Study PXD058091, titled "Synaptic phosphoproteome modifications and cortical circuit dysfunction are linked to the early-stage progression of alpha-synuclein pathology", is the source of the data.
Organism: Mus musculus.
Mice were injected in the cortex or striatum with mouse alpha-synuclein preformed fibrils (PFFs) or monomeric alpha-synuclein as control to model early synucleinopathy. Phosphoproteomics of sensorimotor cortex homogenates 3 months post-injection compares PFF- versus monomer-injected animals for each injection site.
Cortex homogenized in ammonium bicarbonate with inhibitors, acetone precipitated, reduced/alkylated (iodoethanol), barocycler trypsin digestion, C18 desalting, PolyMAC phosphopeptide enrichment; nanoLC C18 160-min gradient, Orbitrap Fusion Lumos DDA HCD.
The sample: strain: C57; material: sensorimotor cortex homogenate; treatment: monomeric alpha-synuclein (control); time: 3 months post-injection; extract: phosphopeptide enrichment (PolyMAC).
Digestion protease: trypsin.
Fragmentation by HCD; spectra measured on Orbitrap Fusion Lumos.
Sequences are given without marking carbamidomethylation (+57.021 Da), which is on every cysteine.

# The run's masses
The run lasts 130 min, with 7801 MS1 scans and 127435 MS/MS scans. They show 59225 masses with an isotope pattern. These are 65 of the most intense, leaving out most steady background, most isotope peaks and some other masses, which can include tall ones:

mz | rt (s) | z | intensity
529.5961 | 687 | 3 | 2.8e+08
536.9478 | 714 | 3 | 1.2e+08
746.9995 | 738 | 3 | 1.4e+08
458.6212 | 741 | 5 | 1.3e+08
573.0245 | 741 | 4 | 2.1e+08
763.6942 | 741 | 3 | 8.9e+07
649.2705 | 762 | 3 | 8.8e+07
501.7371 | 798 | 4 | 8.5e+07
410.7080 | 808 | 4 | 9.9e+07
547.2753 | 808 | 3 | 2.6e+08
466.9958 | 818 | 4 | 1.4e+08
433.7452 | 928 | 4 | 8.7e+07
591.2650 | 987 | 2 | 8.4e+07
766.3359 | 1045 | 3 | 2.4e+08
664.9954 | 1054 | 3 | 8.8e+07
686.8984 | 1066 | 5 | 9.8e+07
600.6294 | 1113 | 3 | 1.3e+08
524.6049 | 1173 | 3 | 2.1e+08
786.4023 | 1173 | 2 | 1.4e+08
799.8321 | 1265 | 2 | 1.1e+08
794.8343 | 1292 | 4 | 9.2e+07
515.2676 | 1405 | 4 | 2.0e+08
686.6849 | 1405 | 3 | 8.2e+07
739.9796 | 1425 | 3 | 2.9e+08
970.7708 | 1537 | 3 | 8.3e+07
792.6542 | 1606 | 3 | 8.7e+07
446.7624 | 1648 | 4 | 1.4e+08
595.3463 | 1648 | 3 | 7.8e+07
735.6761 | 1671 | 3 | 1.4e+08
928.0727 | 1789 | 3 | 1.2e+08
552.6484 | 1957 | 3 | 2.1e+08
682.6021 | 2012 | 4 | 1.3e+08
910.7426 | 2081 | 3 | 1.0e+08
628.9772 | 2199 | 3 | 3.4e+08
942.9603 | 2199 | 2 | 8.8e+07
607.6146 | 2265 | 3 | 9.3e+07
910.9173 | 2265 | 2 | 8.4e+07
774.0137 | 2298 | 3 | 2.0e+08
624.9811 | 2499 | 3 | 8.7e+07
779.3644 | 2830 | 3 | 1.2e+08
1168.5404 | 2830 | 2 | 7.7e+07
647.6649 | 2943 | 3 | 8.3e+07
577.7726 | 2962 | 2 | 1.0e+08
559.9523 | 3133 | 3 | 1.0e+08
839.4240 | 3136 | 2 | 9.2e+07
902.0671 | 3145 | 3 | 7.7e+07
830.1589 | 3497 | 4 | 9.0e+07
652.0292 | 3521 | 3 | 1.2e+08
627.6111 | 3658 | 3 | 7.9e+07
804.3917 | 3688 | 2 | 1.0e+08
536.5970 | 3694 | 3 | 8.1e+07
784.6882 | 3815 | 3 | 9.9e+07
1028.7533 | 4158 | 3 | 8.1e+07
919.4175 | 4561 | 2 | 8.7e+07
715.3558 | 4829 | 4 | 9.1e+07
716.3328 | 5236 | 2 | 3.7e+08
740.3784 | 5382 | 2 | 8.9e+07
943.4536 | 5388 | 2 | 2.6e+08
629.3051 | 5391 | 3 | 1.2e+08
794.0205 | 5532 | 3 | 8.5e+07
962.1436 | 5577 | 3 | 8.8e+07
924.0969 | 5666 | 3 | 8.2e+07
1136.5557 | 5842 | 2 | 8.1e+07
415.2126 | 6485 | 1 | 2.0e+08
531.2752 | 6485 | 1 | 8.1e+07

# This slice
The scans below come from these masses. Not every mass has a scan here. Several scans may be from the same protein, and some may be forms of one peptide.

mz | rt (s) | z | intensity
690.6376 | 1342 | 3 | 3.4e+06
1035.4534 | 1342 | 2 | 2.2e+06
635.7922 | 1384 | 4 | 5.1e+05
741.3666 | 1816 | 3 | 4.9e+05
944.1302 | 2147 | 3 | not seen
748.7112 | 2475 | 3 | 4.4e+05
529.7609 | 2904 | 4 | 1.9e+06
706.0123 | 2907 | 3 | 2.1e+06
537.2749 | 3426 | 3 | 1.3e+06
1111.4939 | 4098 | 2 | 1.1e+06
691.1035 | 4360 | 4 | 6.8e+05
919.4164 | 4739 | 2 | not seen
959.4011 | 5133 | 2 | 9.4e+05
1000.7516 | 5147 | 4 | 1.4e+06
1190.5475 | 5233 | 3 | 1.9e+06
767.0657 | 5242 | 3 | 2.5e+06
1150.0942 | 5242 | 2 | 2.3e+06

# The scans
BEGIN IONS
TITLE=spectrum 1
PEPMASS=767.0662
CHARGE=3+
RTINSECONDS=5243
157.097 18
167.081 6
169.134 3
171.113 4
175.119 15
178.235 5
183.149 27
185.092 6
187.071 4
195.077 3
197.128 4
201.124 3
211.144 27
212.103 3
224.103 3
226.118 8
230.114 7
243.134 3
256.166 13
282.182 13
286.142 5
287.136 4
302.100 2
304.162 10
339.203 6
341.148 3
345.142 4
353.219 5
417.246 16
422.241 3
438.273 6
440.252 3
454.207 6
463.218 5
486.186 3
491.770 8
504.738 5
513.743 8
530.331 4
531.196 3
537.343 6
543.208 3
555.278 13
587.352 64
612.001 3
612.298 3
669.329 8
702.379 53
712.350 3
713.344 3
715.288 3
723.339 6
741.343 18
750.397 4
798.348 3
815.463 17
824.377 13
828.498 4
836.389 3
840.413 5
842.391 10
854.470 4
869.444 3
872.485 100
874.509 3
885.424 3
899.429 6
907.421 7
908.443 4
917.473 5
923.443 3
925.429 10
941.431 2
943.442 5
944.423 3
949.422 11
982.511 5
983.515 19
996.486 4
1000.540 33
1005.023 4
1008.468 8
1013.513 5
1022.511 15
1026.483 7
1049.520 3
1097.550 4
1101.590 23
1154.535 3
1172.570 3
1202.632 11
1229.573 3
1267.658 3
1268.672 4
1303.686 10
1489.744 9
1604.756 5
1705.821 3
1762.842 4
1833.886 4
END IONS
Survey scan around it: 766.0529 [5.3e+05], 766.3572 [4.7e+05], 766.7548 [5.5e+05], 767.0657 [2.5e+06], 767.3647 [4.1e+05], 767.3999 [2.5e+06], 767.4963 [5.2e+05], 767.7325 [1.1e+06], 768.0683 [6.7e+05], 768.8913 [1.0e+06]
Fragment annotation:
y1: 175.119
y2: 304.162
y3: 417.246
y4: 530.331
y5: 587.352
y6: 702.379
y7: 815.463
y8: 872.485
y9: 1000.540
y10: 1101.590
y11: 1202.632
y12: 1303.686
y14: 1489.744
y16: 1705.821
y17: 1762.842
y18: 1833.886
y20^2: 1022.511
b2: 157.097
b3: 256.166
b4: 353.219
b6: 537.343
b12: 1097.550
y2-NH3: 287.136
y8-H2O: 854.470
y9-NH3: 983.515
y9-H2O^2: 491.770
y18-H2O^2: 908.443
y20-H2O^2: 1013.513
int VP-CO: 169.134
int GL: 171.113
int PL-CO: 183.149
int GE: 187.071
int VP: 197.128
int PL: 211.144
int TQ-H2O: 212.103
int TQ: 230.114
int LE: 243.134
int PLA: 282.182
int GLD: 286.142
int DGE: 302.100
int PLAG: 339.203
int AGTD: 345.142
int PLAGT: 440.252
int PLAGTD: 555.278
Best match: GVVPLAGTDGETTTQGLDGLLER
Estimated probability: 99%
Competing matches: none found

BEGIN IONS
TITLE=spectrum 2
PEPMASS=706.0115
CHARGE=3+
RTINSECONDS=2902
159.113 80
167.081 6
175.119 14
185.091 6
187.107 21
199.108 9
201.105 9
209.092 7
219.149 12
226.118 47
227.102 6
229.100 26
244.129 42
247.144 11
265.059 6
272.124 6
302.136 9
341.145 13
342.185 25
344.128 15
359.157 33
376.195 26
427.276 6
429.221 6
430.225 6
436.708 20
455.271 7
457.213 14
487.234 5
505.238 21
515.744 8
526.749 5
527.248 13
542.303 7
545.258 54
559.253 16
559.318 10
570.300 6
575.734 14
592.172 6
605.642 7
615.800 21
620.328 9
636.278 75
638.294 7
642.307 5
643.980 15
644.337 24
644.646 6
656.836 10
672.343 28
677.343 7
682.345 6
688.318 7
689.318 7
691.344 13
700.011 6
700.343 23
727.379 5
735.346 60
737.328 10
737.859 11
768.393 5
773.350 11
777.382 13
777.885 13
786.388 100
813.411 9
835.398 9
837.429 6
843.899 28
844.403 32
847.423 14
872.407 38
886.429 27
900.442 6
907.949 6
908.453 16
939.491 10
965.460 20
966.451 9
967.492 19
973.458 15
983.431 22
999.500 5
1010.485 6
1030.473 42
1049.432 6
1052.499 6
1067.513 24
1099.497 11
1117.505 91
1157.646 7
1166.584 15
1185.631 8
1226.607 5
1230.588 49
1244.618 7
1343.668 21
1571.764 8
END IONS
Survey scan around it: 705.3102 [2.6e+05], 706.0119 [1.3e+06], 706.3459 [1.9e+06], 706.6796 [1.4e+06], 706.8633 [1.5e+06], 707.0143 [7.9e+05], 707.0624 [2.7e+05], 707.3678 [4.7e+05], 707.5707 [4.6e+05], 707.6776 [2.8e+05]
Fragment annotation:
y1: 175.119
y4: 376.195
y5: 505.238
y6: 636.278
y7: 735.346
y8: 872.407
y8^2: 436.708
y9: 973.458
y9^2: 487.234
y10: 1030.473
y10^2: 515.744
y11: 1117.505
y11^2: 559.253
y12: 1230.588
y12^2: 615.800
y13: 1343.668
y13^2: 672.343
y14^2: 737.859
y15: 1571.764
y15^2: 786.388
y16^2: 843.899
y17^2: 907.949
y18^2: 965.460
y18^3: 643.980
b2: 187.107
b3: 302.136
b4: 430.225
b5: 545.258
b6: 642.307
b7: 773.350
b8: 886.429
b12: 1244.618
b13^2: 691.344
y11-H2O: 1099.497
y15-H2O^2: 777.382
y15-NH3^2: 777.885
y16-NH3^2: 835.398
b5-H2O: 527.248
b12-H2O: 1226.607
b13-H2O^2: 682.345
a2: 159.113
precursor-H2O^3: 700.011
precursor-NH3^3: 700.343
int PM-CO: 201.105
int PM: 229.100
int DK: 244.129
int PML: 342.185
int DPM: 344.128
int DKD: 359.157
int PMLL: 455.271
int DPML: 457.213
int PMLLS: 542.303
y16^2+i: 844.403
Best match: SVDKDPMLLSGTHVMEGSGR
Estimated probability: 99%
Competing matches: none found
Further peaks fit a co-eluting peptide: VFVGYNSTGAELR/2 at m/z 706.86, with b2 247.144, y8 847.423, y9 1010.485, y10 1067.513, y11 1166.584

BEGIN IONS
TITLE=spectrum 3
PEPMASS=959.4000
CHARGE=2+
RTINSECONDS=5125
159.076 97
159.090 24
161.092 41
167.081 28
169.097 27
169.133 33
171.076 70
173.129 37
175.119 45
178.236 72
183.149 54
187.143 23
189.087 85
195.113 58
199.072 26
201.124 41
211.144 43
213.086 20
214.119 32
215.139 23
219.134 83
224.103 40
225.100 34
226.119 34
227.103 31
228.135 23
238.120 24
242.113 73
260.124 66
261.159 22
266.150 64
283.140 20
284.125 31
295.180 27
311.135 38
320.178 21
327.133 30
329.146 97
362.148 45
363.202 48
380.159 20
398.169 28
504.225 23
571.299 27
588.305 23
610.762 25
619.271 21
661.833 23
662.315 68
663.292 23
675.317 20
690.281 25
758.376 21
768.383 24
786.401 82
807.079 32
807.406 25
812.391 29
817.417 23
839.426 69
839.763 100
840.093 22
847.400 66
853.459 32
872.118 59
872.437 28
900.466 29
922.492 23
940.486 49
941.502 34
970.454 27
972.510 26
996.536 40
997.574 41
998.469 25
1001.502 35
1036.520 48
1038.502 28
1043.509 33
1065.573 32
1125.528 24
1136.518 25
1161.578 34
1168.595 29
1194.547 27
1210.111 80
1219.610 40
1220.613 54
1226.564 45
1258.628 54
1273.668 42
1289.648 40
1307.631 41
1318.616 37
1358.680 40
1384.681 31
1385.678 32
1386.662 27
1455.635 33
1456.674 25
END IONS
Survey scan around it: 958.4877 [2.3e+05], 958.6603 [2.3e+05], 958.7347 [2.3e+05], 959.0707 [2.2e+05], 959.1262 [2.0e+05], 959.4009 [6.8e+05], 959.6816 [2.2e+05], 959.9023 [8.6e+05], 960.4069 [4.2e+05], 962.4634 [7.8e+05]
Fragment annotation:
y2: 219.134
y7: 786.401
y9: 996.536
b2: 159.076
b3: 260.124
y2-H2O: 201.124
y7-H2O: 768.383
b3-H2O: 242.113
b4-H2O: 329.146
Best match: SATSS[+79.9663]S[+79.9663]PGSPIHSLETSL
Estimated probability: 35%
Competing matches: SATS[+79.9663]SS[+79.9663]PGSPIHSLETSL, probability 20%; SATSSS[+79.9663]PGS[+79.9663]PIHSLETSL, probability 10%; SATS[+79.9663]SSPGS[+79.9663]PIHSLETSL, probability 10%; another sequence or form, probability 25%

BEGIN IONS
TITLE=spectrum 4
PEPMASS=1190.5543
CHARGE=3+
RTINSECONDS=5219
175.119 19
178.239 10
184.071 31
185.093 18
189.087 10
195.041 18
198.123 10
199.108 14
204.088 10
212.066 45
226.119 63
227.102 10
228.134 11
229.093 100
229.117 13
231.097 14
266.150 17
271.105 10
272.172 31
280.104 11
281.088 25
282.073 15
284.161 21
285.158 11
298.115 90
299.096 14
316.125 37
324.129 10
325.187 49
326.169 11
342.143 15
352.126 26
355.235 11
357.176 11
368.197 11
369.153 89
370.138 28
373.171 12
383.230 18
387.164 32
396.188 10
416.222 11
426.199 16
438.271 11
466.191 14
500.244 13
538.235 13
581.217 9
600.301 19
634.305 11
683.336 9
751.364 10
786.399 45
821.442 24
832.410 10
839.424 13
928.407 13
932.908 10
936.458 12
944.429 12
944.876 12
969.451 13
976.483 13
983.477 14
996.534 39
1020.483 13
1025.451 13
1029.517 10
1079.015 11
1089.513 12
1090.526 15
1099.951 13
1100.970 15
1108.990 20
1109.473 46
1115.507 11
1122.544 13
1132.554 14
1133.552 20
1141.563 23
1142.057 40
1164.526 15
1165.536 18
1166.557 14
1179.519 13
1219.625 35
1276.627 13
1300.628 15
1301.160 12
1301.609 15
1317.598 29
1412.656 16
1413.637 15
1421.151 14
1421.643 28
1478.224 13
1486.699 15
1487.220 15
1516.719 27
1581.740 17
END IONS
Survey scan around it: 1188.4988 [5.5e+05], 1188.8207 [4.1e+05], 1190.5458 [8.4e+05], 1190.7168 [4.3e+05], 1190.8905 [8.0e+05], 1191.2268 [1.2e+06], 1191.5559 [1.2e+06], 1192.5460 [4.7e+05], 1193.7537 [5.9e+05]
Fragment annotation:
y7: 786.399
y9: 996.534
y12: 1317.598
y19^2: 983.477
y29^2: 1478.224
b2: 229.093
b3: 316.125
b4: 387.164
b5: 500.244
b13: 1301.609
y12-H3PO4: 1219.625
y26-H3PO4^2: 1300.628
y30-H3PO4^2: 1486.699
b2-NH3: 212.066
b3-H2O: 298.115
b3-NH3: 299.096
b4-H2O: 369.153
b4-NH3: 370.138
b24-H2O^2: 1166.557
int GIN: 285.158
int IDSG: 373.171
Best match: NNSAIDSGINLTTDTSKSATSSSPGS[+79.9663]PIHSLETSL
Estimated probability: 85%
Competing matches: another sequence or form, probability 15%

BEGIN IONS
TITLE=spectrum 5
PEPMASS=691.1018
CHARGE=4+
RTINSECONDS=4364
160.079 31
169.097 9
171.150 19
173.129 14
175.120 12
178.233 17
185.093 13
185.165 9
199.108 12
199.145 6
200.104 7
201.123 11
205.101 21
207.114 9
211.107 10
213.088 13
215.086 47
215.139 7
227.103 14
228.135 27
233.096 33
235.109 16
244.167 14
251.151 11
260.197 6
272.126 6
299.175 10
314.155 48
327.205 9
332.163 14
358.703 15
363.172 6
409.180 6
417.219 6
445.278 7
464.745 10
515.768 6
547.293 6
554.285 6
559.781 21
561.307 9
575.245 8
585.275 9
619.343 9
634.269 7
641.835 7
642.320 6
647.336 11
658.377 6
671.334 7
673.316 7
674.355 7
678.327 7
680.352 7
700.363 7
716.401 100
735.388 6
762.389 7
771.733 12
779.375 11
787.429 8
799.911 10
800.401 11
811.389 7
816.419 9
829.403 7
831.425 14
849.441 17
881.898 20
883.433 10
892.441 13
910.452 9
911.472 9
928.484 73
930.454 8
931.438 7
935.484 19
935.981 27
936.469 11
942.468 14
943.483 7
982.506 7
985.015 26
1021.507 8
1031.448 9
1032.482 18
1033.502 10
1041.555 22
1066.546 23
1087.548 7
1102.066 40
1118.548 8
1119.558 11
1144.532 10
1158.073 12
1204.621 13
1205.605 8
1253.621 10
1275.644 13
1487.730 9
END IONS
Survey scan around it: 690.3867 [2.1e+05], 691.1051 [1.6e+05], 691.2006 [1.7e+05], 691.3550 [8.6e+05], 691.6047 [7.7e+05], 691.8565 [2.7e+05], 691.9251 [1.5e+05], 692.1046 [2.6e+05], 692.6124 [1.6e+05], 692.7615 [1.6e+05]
Fragment annotation:
y4: 445.278
y6: 619.343
y7: 716.401
y7^2: 358.703
y8: 831.425
y9: 928.484
y9^2: 464.745
y10: 1041.555
y14^2: 799.911
y15^2: 849.441
y17^2: 935.484
y18^2: 985.015
y19^2: 1066.546
y20^2: 1102.066
b2: 233.096
b3: 332.163
y2-NH3: 201.123
y9-H2O: 910.452
b2-H2O: 215.086
b3-H2O: 314.155
b12-NH3^2: 642.320
a2: 205.101
int VV-CO: 171.150
int PS: 185.093
int VV: 199.145
int QA: 200.104
int AY-CO: 207.114
int PD: 213.088
int VQ: 228.135
int AY: 235.109
int VGD: 272.126
int VQA: 299.175
int VVQ: 327.205
int QAY: 363.172
y17^2+i: 935.981
Best match: MTVVQAYVGDVHYKEIPDPSSINAK
Estimated probability: 99%
Competing matches: none found

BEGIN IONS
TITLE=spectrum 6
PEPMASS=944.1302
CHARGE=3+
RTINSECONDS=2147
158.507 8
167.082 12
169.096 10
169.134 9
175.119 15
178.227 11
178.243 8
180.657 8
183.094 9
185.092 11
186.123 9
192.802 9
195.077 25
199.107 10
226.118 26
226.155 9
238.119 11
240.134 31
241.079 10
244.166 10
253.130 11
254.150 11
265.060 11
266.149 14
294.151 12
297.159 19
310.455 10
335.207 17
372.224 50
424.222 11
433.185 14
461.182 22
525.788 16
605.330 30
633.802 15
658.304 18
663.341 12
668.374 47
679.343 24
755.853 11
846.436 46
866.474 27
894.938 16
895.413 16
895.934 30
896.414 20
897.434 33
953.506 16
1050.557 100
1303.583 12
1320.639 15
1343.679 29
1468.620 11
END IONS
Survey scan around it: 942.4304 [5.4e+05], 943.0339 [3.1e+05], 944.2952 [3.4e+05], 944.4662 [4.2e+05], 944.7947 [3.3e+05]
Fragment annotation:
y3: 372.224
y6: 668.374
y8: 866.474
y9: 953.506
y10: 1050.557
y10^2: 525.788
b6: 658.304
b9: 897.434
b14: 1320.639
int PAA: 240.134
int PAP: 266.149
int PAQ: 297.159
int PASPA: 424.222
int PS[+79.9663]PV: 461.182
Best match: AAEEKEPAAPASPAPS[+79.9663]PVPSPTPAQPQK
Estimated probability: 80%
Competing matches: AAEEKEPAAPAS[+79.9663]PAPSPVPSPTPAQPQK, probability 5%

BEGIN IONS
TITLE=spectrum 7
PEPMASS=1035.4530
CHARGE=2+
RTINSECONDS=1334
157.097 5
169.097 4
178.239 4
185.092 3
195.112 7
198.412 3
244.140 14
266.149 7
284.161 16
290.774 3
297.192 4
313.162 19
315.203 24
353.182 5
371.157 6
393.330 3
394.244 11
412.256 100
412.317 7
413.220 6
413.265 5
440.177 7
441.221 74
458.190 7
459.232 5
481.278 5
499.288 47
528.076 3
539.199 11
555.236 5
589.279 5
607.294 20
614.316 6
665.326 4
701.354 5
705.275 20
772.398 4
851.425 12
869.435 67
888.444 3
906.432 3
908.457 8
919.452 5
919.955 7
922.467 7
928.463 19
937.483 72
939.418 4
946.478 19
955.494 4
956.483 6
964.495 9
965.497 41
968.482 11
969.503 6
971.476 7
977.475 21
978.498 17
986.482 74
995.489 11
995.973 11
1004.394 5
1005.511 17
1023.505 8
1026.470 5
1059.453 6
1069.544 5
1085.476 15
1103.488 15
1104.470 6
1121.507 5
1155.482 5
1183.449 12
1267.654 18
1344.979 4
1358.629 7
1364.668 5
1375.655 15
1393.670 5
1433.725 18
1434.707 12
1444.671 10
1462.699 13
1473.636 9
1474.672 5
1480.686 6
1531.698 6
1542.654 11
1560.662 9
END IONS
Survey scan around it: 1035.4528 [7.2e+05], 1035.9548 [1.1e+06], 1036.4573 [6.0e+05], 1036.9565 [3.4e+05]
Fragment annotation:
y3: 315.203
y4: 412.256
y5: 499.288
y6: 614.316
y7: 701.354
y9: 869.435
y11: 1069.544
y13: 1267.654
y15: 1531.698
b2: 244.140
b4: 539.199
y3-H2O: 297.192
y4-H2O: 394.244
y5-H2O: 481.278
y9-H2O: 851.425
y15-H3PO4: 1433.725
b3-H3PO4: 313.162
b4-H3PO4: 441.221
b6-H3PO4: 705.275
b10-H3PO4: 1103.488
b10-H2O: 1183.449
b14-H3PO4: 1473.636
b15-H3PO4: 1560.662
int SP-CO: 157.097
int PA: 169.097
int SP: 185.092
int PP: 195.112
int PPA: 266.149
int SPPA: 353.182
int PASD: 371.157
int PASDS: 458.190
Best match: RSS[+79.9663]QPS[+79.9663]PTTVPASDSPPAK
Estimated probability: 85%
Competing matches: RS[+79.9663]SQPS[+79.9663]PTTVPASDSPPAK, probability 15%

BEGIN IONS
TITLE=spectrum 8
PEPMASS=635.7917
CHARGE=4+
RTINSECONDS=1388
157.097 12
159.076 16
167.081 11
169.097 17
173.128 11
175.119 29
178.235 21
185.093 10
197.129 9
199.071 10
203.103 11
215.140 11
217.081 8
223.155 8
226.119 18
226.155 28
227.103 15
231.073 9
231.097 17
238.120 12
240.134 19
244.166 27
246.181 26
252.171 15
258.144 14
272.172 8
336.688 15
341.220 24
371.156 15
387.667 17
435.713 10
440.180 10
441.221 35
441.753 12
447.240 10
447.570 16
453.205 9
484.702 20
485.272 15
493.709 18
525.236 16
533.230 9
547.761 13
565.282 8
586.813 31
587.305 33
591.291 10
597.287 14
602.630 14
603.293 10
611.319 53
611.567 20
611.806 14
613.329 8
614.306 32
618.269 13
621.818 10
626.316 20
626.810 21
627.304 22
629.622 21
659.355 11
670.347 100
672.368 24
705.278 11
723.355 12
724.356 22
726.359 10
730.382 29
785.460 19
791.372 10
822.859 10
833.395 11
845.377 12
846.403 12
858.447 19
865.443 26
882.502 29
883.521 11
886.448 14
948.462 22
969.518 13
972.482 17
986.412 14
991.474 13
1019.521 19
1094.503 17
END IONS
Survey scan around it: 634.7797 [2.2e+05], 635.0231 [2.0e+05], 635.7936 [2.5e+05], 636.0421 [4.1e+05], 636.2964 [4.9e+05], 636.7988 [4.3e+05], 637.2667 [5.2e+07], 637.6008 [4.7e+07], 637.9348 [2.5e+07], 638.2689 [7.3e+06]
Fragment annotation:
y2: 246.181
y7: 785.460
y8: 882.502
y8^2: 441.753
y9^2: 485.272
y12^2: 621.818
y13^2: 670.347
y13^3: 447.240
b4-H3PO4: 441.221
b6-H3PO4: 705.278
Best match: RSS[+79.9663]QPS[+79.9663]PTTVPASDSPPAKQDVK
Estimated probability: 45%
Competing matches: RS[+79.9663]SQPS[+79.9663]PTTVPASDSPPAKQDVK, probability 35%; another sequence or form, probability 20%

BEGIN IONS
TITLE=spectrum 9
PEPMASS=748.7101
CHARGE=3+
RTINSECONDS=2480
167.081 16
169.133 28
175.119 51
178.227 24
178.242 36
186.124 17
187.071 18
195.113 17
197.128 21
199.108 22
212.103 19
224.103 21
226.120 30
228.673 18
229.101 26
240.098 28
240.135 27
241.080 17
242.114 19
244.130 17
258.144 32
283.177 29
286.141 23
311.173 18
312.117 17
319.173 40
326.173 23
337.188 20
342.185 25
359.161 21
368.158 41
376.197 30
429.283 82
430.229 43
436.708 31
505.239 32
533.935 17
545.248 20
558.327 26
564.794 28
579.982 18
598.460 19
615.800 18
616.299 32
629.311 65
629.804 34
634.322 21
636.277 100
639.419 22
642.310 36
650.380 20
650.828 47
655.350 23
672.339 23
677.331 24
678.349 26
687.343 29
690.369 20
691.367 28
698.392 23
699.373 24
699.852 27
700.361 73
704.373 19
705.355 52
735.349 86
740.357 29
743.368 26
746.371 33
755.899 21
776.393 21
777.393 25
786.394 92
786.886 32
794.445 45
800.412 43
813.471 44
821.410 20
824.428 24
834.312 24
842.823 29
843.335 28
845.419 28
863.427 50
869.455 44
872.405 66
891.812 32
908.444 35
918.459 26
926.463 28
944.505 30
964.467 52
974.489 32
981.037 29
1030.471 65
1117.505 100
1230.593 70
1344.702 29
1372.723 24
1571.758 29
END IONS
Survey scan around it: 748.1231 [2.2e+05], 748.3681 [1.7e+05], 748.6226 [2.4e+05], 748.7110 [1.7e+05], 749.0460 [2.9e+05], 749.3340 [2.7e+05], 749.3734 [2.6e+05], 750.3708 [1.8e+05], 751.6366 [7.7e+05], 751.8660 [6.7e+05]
Against scan 2, the neutral mass is about 128.10 Da heavier. Shared peaks include that scan's y8^2, y10, y11, y12, y12^2, y13^2, y15 and y15^2. Shifted by that mass: scan 2's b3 to 430.229 (b4 here), b4 to 558.327 (b5 here), b12 to 1372.723 (b13 here).
Fragment annotation:
y1: 175.119
y3: 319.173
y4: 376.197
y5: 505.239
y6: 636.277
y7: 735.349
y8: 872.405
y8^2: 436.708
y10: 1030.471
y11: 1117.505
y12: 1230.593
y12^2: 615.800
y13^2: 672.339
y15: 1571.758
y15^2: 786.394
b4: 430.229
b5: 558.327
b13: 1372.723
y15-H2O^2: 777.393
b2-NH3: 199.108
b6-H2O: 655.350
b13-NH3^2: 678.349
b17-NH3^2: 926.463
int LSG-H2O: 240.135
int LSG: 258.144
int PML: 342.185
Best match: KSVDKDPMLLSGTHVMEGSGR
Estimated probability: 99%
Competing matches: none found

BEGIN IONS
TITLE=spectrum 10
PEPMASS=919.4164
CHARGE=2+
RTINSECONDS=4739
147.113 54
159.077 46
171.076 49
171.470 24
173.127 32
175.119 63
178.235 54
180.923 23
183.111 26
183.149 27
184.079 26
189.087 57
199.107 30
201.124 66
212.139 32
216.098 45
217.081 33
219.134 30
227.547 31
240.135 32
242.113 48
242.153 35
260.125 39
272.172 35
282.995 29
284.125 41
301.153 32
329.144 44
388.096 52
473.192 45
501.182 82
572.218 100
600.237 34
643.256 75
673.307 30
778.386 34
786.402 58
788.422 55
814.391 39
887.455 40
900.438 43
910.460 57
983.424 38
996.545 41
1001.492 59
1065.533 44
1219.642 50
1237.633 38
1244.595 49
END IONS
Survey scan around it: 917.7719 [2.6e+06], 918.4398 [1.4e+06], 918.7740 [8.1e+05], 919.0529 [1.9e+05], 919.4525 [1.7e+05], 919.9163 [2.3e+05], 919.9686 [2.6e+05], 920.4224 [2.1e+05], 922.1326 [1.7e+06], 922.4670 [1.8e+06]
Fragment annotation:
y2: 219.134
y7: 786.402
y9: 996.545
b2: 159.077
b3: 260.125
y2-H2O: 201.124
y12-H3PO4: 1219.642
b3-H2O: 242.113
b4-H2O: 329.144
Best match: SATSSSPGS[+79.9663]PIHSLETSL
Estimated probability: 40%
Competing matches: SATSSS[+79.9663]PGSPIHSLETSL, probability 25%; SATS[+79.9663]SSPGSPIHSLETSL, probability 10%; SATS[+79.9663]SSPGSPLHSLETSL, probability 10%; another sequence or form, probability 15%

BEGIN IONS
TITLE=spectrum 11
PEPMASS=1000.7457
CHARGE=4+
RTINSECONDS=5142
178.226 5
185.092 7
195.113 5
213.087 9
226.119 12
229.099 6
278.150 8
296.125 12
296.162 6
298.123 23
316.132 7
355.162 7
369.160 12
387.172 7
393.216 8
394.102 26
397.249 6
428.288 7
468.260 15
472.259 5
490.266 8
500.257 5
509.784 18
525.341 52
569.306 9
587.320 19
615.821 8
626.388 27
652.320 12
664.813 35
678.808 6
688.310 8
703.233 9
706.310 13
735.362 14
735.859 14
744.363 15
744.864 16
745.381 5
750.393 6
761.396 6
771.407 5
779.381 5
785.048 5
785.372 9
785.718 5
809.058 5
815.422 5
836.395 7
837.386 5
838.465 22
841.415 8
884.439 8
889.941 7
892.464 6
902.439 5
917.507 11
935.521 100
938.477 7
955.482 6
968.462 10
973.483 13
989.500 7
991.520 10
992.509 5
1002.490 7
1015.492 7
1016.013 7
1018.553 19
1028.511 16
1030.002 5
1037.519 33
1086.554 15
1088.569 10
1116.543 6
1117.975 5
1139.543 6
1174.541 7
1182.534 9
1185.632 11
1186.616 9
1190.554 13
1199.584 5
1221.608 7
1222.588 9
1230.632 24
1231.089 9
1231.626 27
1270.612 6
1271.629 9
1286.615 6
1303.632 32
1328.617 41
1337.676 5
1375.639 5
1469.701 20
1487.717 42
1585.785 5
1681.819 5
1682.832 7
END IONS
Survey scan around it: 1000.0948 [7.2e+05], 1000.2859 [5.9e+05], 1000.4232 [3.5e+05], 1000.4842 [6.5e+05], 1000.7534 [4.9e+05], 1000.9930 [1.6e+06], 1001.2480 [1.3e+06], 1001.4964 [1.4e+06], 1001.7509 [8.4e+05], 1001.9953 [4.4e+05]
Fragment annotation:
y4: 428.288
y5: 525.341
y6: 626.388
y8: 838.465
y9: 935.521
y9^2: 468.260
y10: 1116.543
y12: 1328.617
y12^2: 664.813
b12: 1303.632
b12^2: 652.320
b14: 1487.717
b14^2: 744.363
b16: 1681.819
b16^2: 841.415
b17^2: 889.941
b18^2: 938.477
b20^2: 1037.519
y9-H2O: 917.507
y10-H3PO4: 1018.553
y10-H3PO4^2: 509.784
y12-H3PO4: 1230.632
y12-H3PO4^2: 615.821
b12-NH3: 1286.615
b14-H2O: 1469.701
b14-H2O^2: 735.362
b20-H2O^2: 1028.511
int PS: 185.092
int PP: 195.113
int DP: 213.087
int PQ: 226.119
int PPT-H2O: 278.150
int PPT: 296.162
int PMS-H2O: 298.123
int PMS: 316.132
int PQE: 355.162
int PMSA: 387.172
int PPPT: 393.216
int PDT[+79.9663]: 394.102
int PPPPT: 490.266
int PMSAL: 500.257
int PPPPPT: 587.320
int PDT[+79.9663]PPD: 703.233
b14-H2O^2+i: 735.859
b14^2+i: 744.864
y12-H3PO4+i: 1231.626
b16+i: 1682.832
Best match: IPQEPRPSPEGDPSPPPPPTPMSALVPDT[+79.9663]PPDTPPALK
Estimated probability: 90%
Competing matches: none found

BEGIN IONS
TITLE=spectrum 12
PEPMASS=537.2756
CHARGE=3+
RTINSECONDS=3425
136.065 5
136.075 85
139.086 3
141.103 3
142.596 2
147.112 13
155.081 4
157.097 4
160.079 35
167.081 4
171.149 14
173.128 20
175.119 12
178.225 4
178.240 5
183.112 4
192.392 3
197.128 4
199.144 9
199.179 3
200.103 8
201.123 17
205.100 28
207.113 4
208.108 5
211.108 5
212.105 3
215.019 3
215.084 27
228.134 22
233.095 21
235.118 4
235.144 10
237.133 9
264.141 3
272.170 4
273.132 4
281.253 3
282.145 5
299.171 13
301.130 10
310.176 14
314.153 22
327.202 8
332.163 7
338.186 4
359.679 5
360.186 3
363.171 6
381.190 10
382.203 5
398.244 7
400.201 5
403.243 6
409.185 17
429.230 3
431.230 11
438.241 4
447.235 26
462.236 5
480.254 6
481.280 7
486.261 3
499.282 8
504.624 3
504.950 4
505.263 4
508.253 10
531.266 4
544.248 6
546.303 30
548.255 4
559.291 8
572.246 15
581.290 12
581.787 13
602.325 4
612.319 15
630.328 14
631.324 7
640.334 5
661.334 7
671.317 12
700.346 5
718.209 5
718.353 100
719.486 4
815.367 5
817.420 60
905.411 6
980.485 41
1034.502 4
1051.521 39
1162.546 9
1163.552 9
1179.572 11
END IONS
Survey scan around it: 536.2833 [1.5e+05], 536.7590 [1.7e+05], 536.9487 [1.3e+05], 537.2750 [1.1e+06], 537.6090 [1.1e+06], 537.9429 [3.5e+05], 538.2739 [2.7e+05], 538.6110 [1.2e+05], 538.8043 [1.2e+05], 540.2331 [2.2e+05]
Fragment annotation:
y1: 147.112
y2: 310.176
y3: 447.235
y4: 546.303
y5: 661.334
y6: 718.353
y6^2: 359.679
y7: 817.420
y8: 980.485
y9: 1051.521
y10: 1179.572
b2: 233.095
b3: 332.163
b4: 431.230
b5: 559.291
b6: 630.328
y6-H2O: 700.346
y9-NH3: 1034.502
y10-NH3: 1162.546
y10-H2O^2: 581.290
b2-H2O: 215.084
b3-H2O: 314.153
b6-H2O: 612.319
a2: 205.100
precursor-H2O^3: 531.266
int VG: 157.097
int VV-CO: 171.149
int TV-CO: 173.128
int TV-H2O: 183.112
int VV: 199.144
int QA: 200.103
int TV: 201.123
int VQ: 228.134
int VH: 237.133
int HY-CO: 273.132
int VQA: 299.171
int HY: 301.130
int VVQ: 327.202
int VHY: 400.201
int GDVH: 409.185
int VQAY: 462.236
imm. Y: 136.075
y10-H2O^2+i: 581.787
y10-NH3+i: 1163.552
Best match: MTVVQAYVGDVHYK
Estimated probability: 99%
Competing matches: none found

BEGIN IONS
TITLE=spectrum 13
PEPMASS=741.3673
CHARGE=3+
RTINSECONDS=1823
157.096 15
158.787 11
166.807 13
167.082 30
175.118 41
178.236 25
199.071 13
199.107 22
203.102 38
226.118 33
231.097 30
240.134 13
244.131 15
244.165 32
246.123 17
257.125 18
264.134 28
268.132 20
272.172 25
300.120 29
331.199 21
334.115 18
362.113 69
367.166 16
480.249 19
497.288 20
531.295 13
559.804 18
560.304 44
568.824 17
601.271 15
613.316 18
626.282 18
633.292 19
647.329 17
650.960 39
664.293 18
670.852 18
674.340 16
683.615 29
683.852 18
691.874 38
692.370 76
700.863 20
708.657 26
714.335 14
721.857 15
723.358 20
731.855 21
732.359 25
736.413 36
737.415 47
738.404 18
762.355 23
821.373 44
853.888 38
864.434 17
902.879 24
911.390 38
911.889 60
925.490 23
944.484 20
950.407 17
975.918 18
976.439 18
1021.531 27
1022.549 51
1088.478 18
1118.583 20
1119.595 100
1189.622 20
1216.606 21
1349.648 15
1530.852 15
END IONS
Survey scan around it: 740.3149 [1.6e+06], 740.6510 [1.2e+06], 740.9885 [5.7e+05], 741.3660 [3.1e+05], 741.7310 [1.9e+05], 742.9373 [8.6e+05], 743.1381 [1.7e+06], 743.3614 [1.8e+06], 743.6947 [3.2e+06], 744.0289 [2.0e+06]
Fragment annotation: nothing assigned
Best match: unknown

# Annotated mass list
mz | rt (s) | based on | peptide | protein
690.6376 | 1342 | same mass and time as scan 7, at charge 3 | RSS[+79.9663]QPS[+79.9663]PTTVPASDSPPAK (site uncertain) | Map7d1
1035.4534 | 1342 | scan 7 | RSS[+79.9663]QPS[+79.9663]PTTVPASDSPPAK (site uncertain) | Map7d1
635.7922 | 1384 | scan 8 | RSS[+79.9663]QPS[+79.9663]PTTVPASDSPPAKQDVK (only a guess) | Map7d1, if the peptide is right
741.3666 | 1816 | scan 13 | not assigned | -
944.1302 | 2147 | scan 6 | AAEEKEPAAPASPAPS[+79.9663]PVPSPTPAQPQK (site uncertain) | Map7d1
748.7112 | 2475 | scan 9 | KSVDKDPMLLSGTHVMEGSGR | Atp2b2
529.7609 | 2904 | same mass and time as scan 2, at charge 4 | SVDKDPMLLSGTHVMEGSGR | Atp2b2
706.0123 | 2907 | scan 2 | SVDKDPMLLSGTHVMEGSGR | Atp2b2
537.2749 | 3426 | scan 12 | MTVVQAYVGDVHYK | Atp2b2
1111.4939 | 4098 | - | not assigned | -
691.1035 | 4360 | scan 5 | MTVVQAYVGDVHYKEIPDPSSINAK | Atp2b2
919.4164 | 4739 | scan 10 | SATSSSPGS[+79.9663]PIHSLETSL (site uncertain) | Atp2b2 (or a close relative)
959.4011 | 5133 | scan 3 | SATSS[+79.9663]S[+79.9663]PGSPIHSLETSL (only a guess) | Atp2b2 (or a close relative), if the peptide is right
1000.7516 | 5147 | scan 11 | IPQEPRPSPEGDPSPPPPPTPMSALVPDT[+79.9663]PPDTPPALK | Map7d1
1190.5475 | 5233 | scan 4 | NNSAIDSGINLTTDTSKSATSSSPGS[+79.9663]PIHSLETSL | Atp2b2
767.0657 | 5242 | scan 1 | GVVPLAGTDGETTTQGLDGLLER | Aldoc
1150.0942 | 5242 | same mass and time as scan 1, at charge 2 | GVVPLAGTDGETTTQGLDGLLER | Aldoc

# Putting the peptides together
- Scans 2, 4, 5, 9, 10 and 12: 6 peptides of Plasma membrane calcium-transporting ATPase 2 (Atp2b2, Q9R0K7). These scans cover residues 250-270, 464-488 and 1164-1198 of its 1198 residues. 1 of the peptides could also come from a close relative. Scan 3 may belong here too.
- Scans 6, 7 and 11: 3 peptides of MAP7 domain-containing protein 1 (Map7d1, A2AJI0). These scans cover residues 21-58, 113-131 and 533-560 of its 846 residues. Scan 8 may belong here too.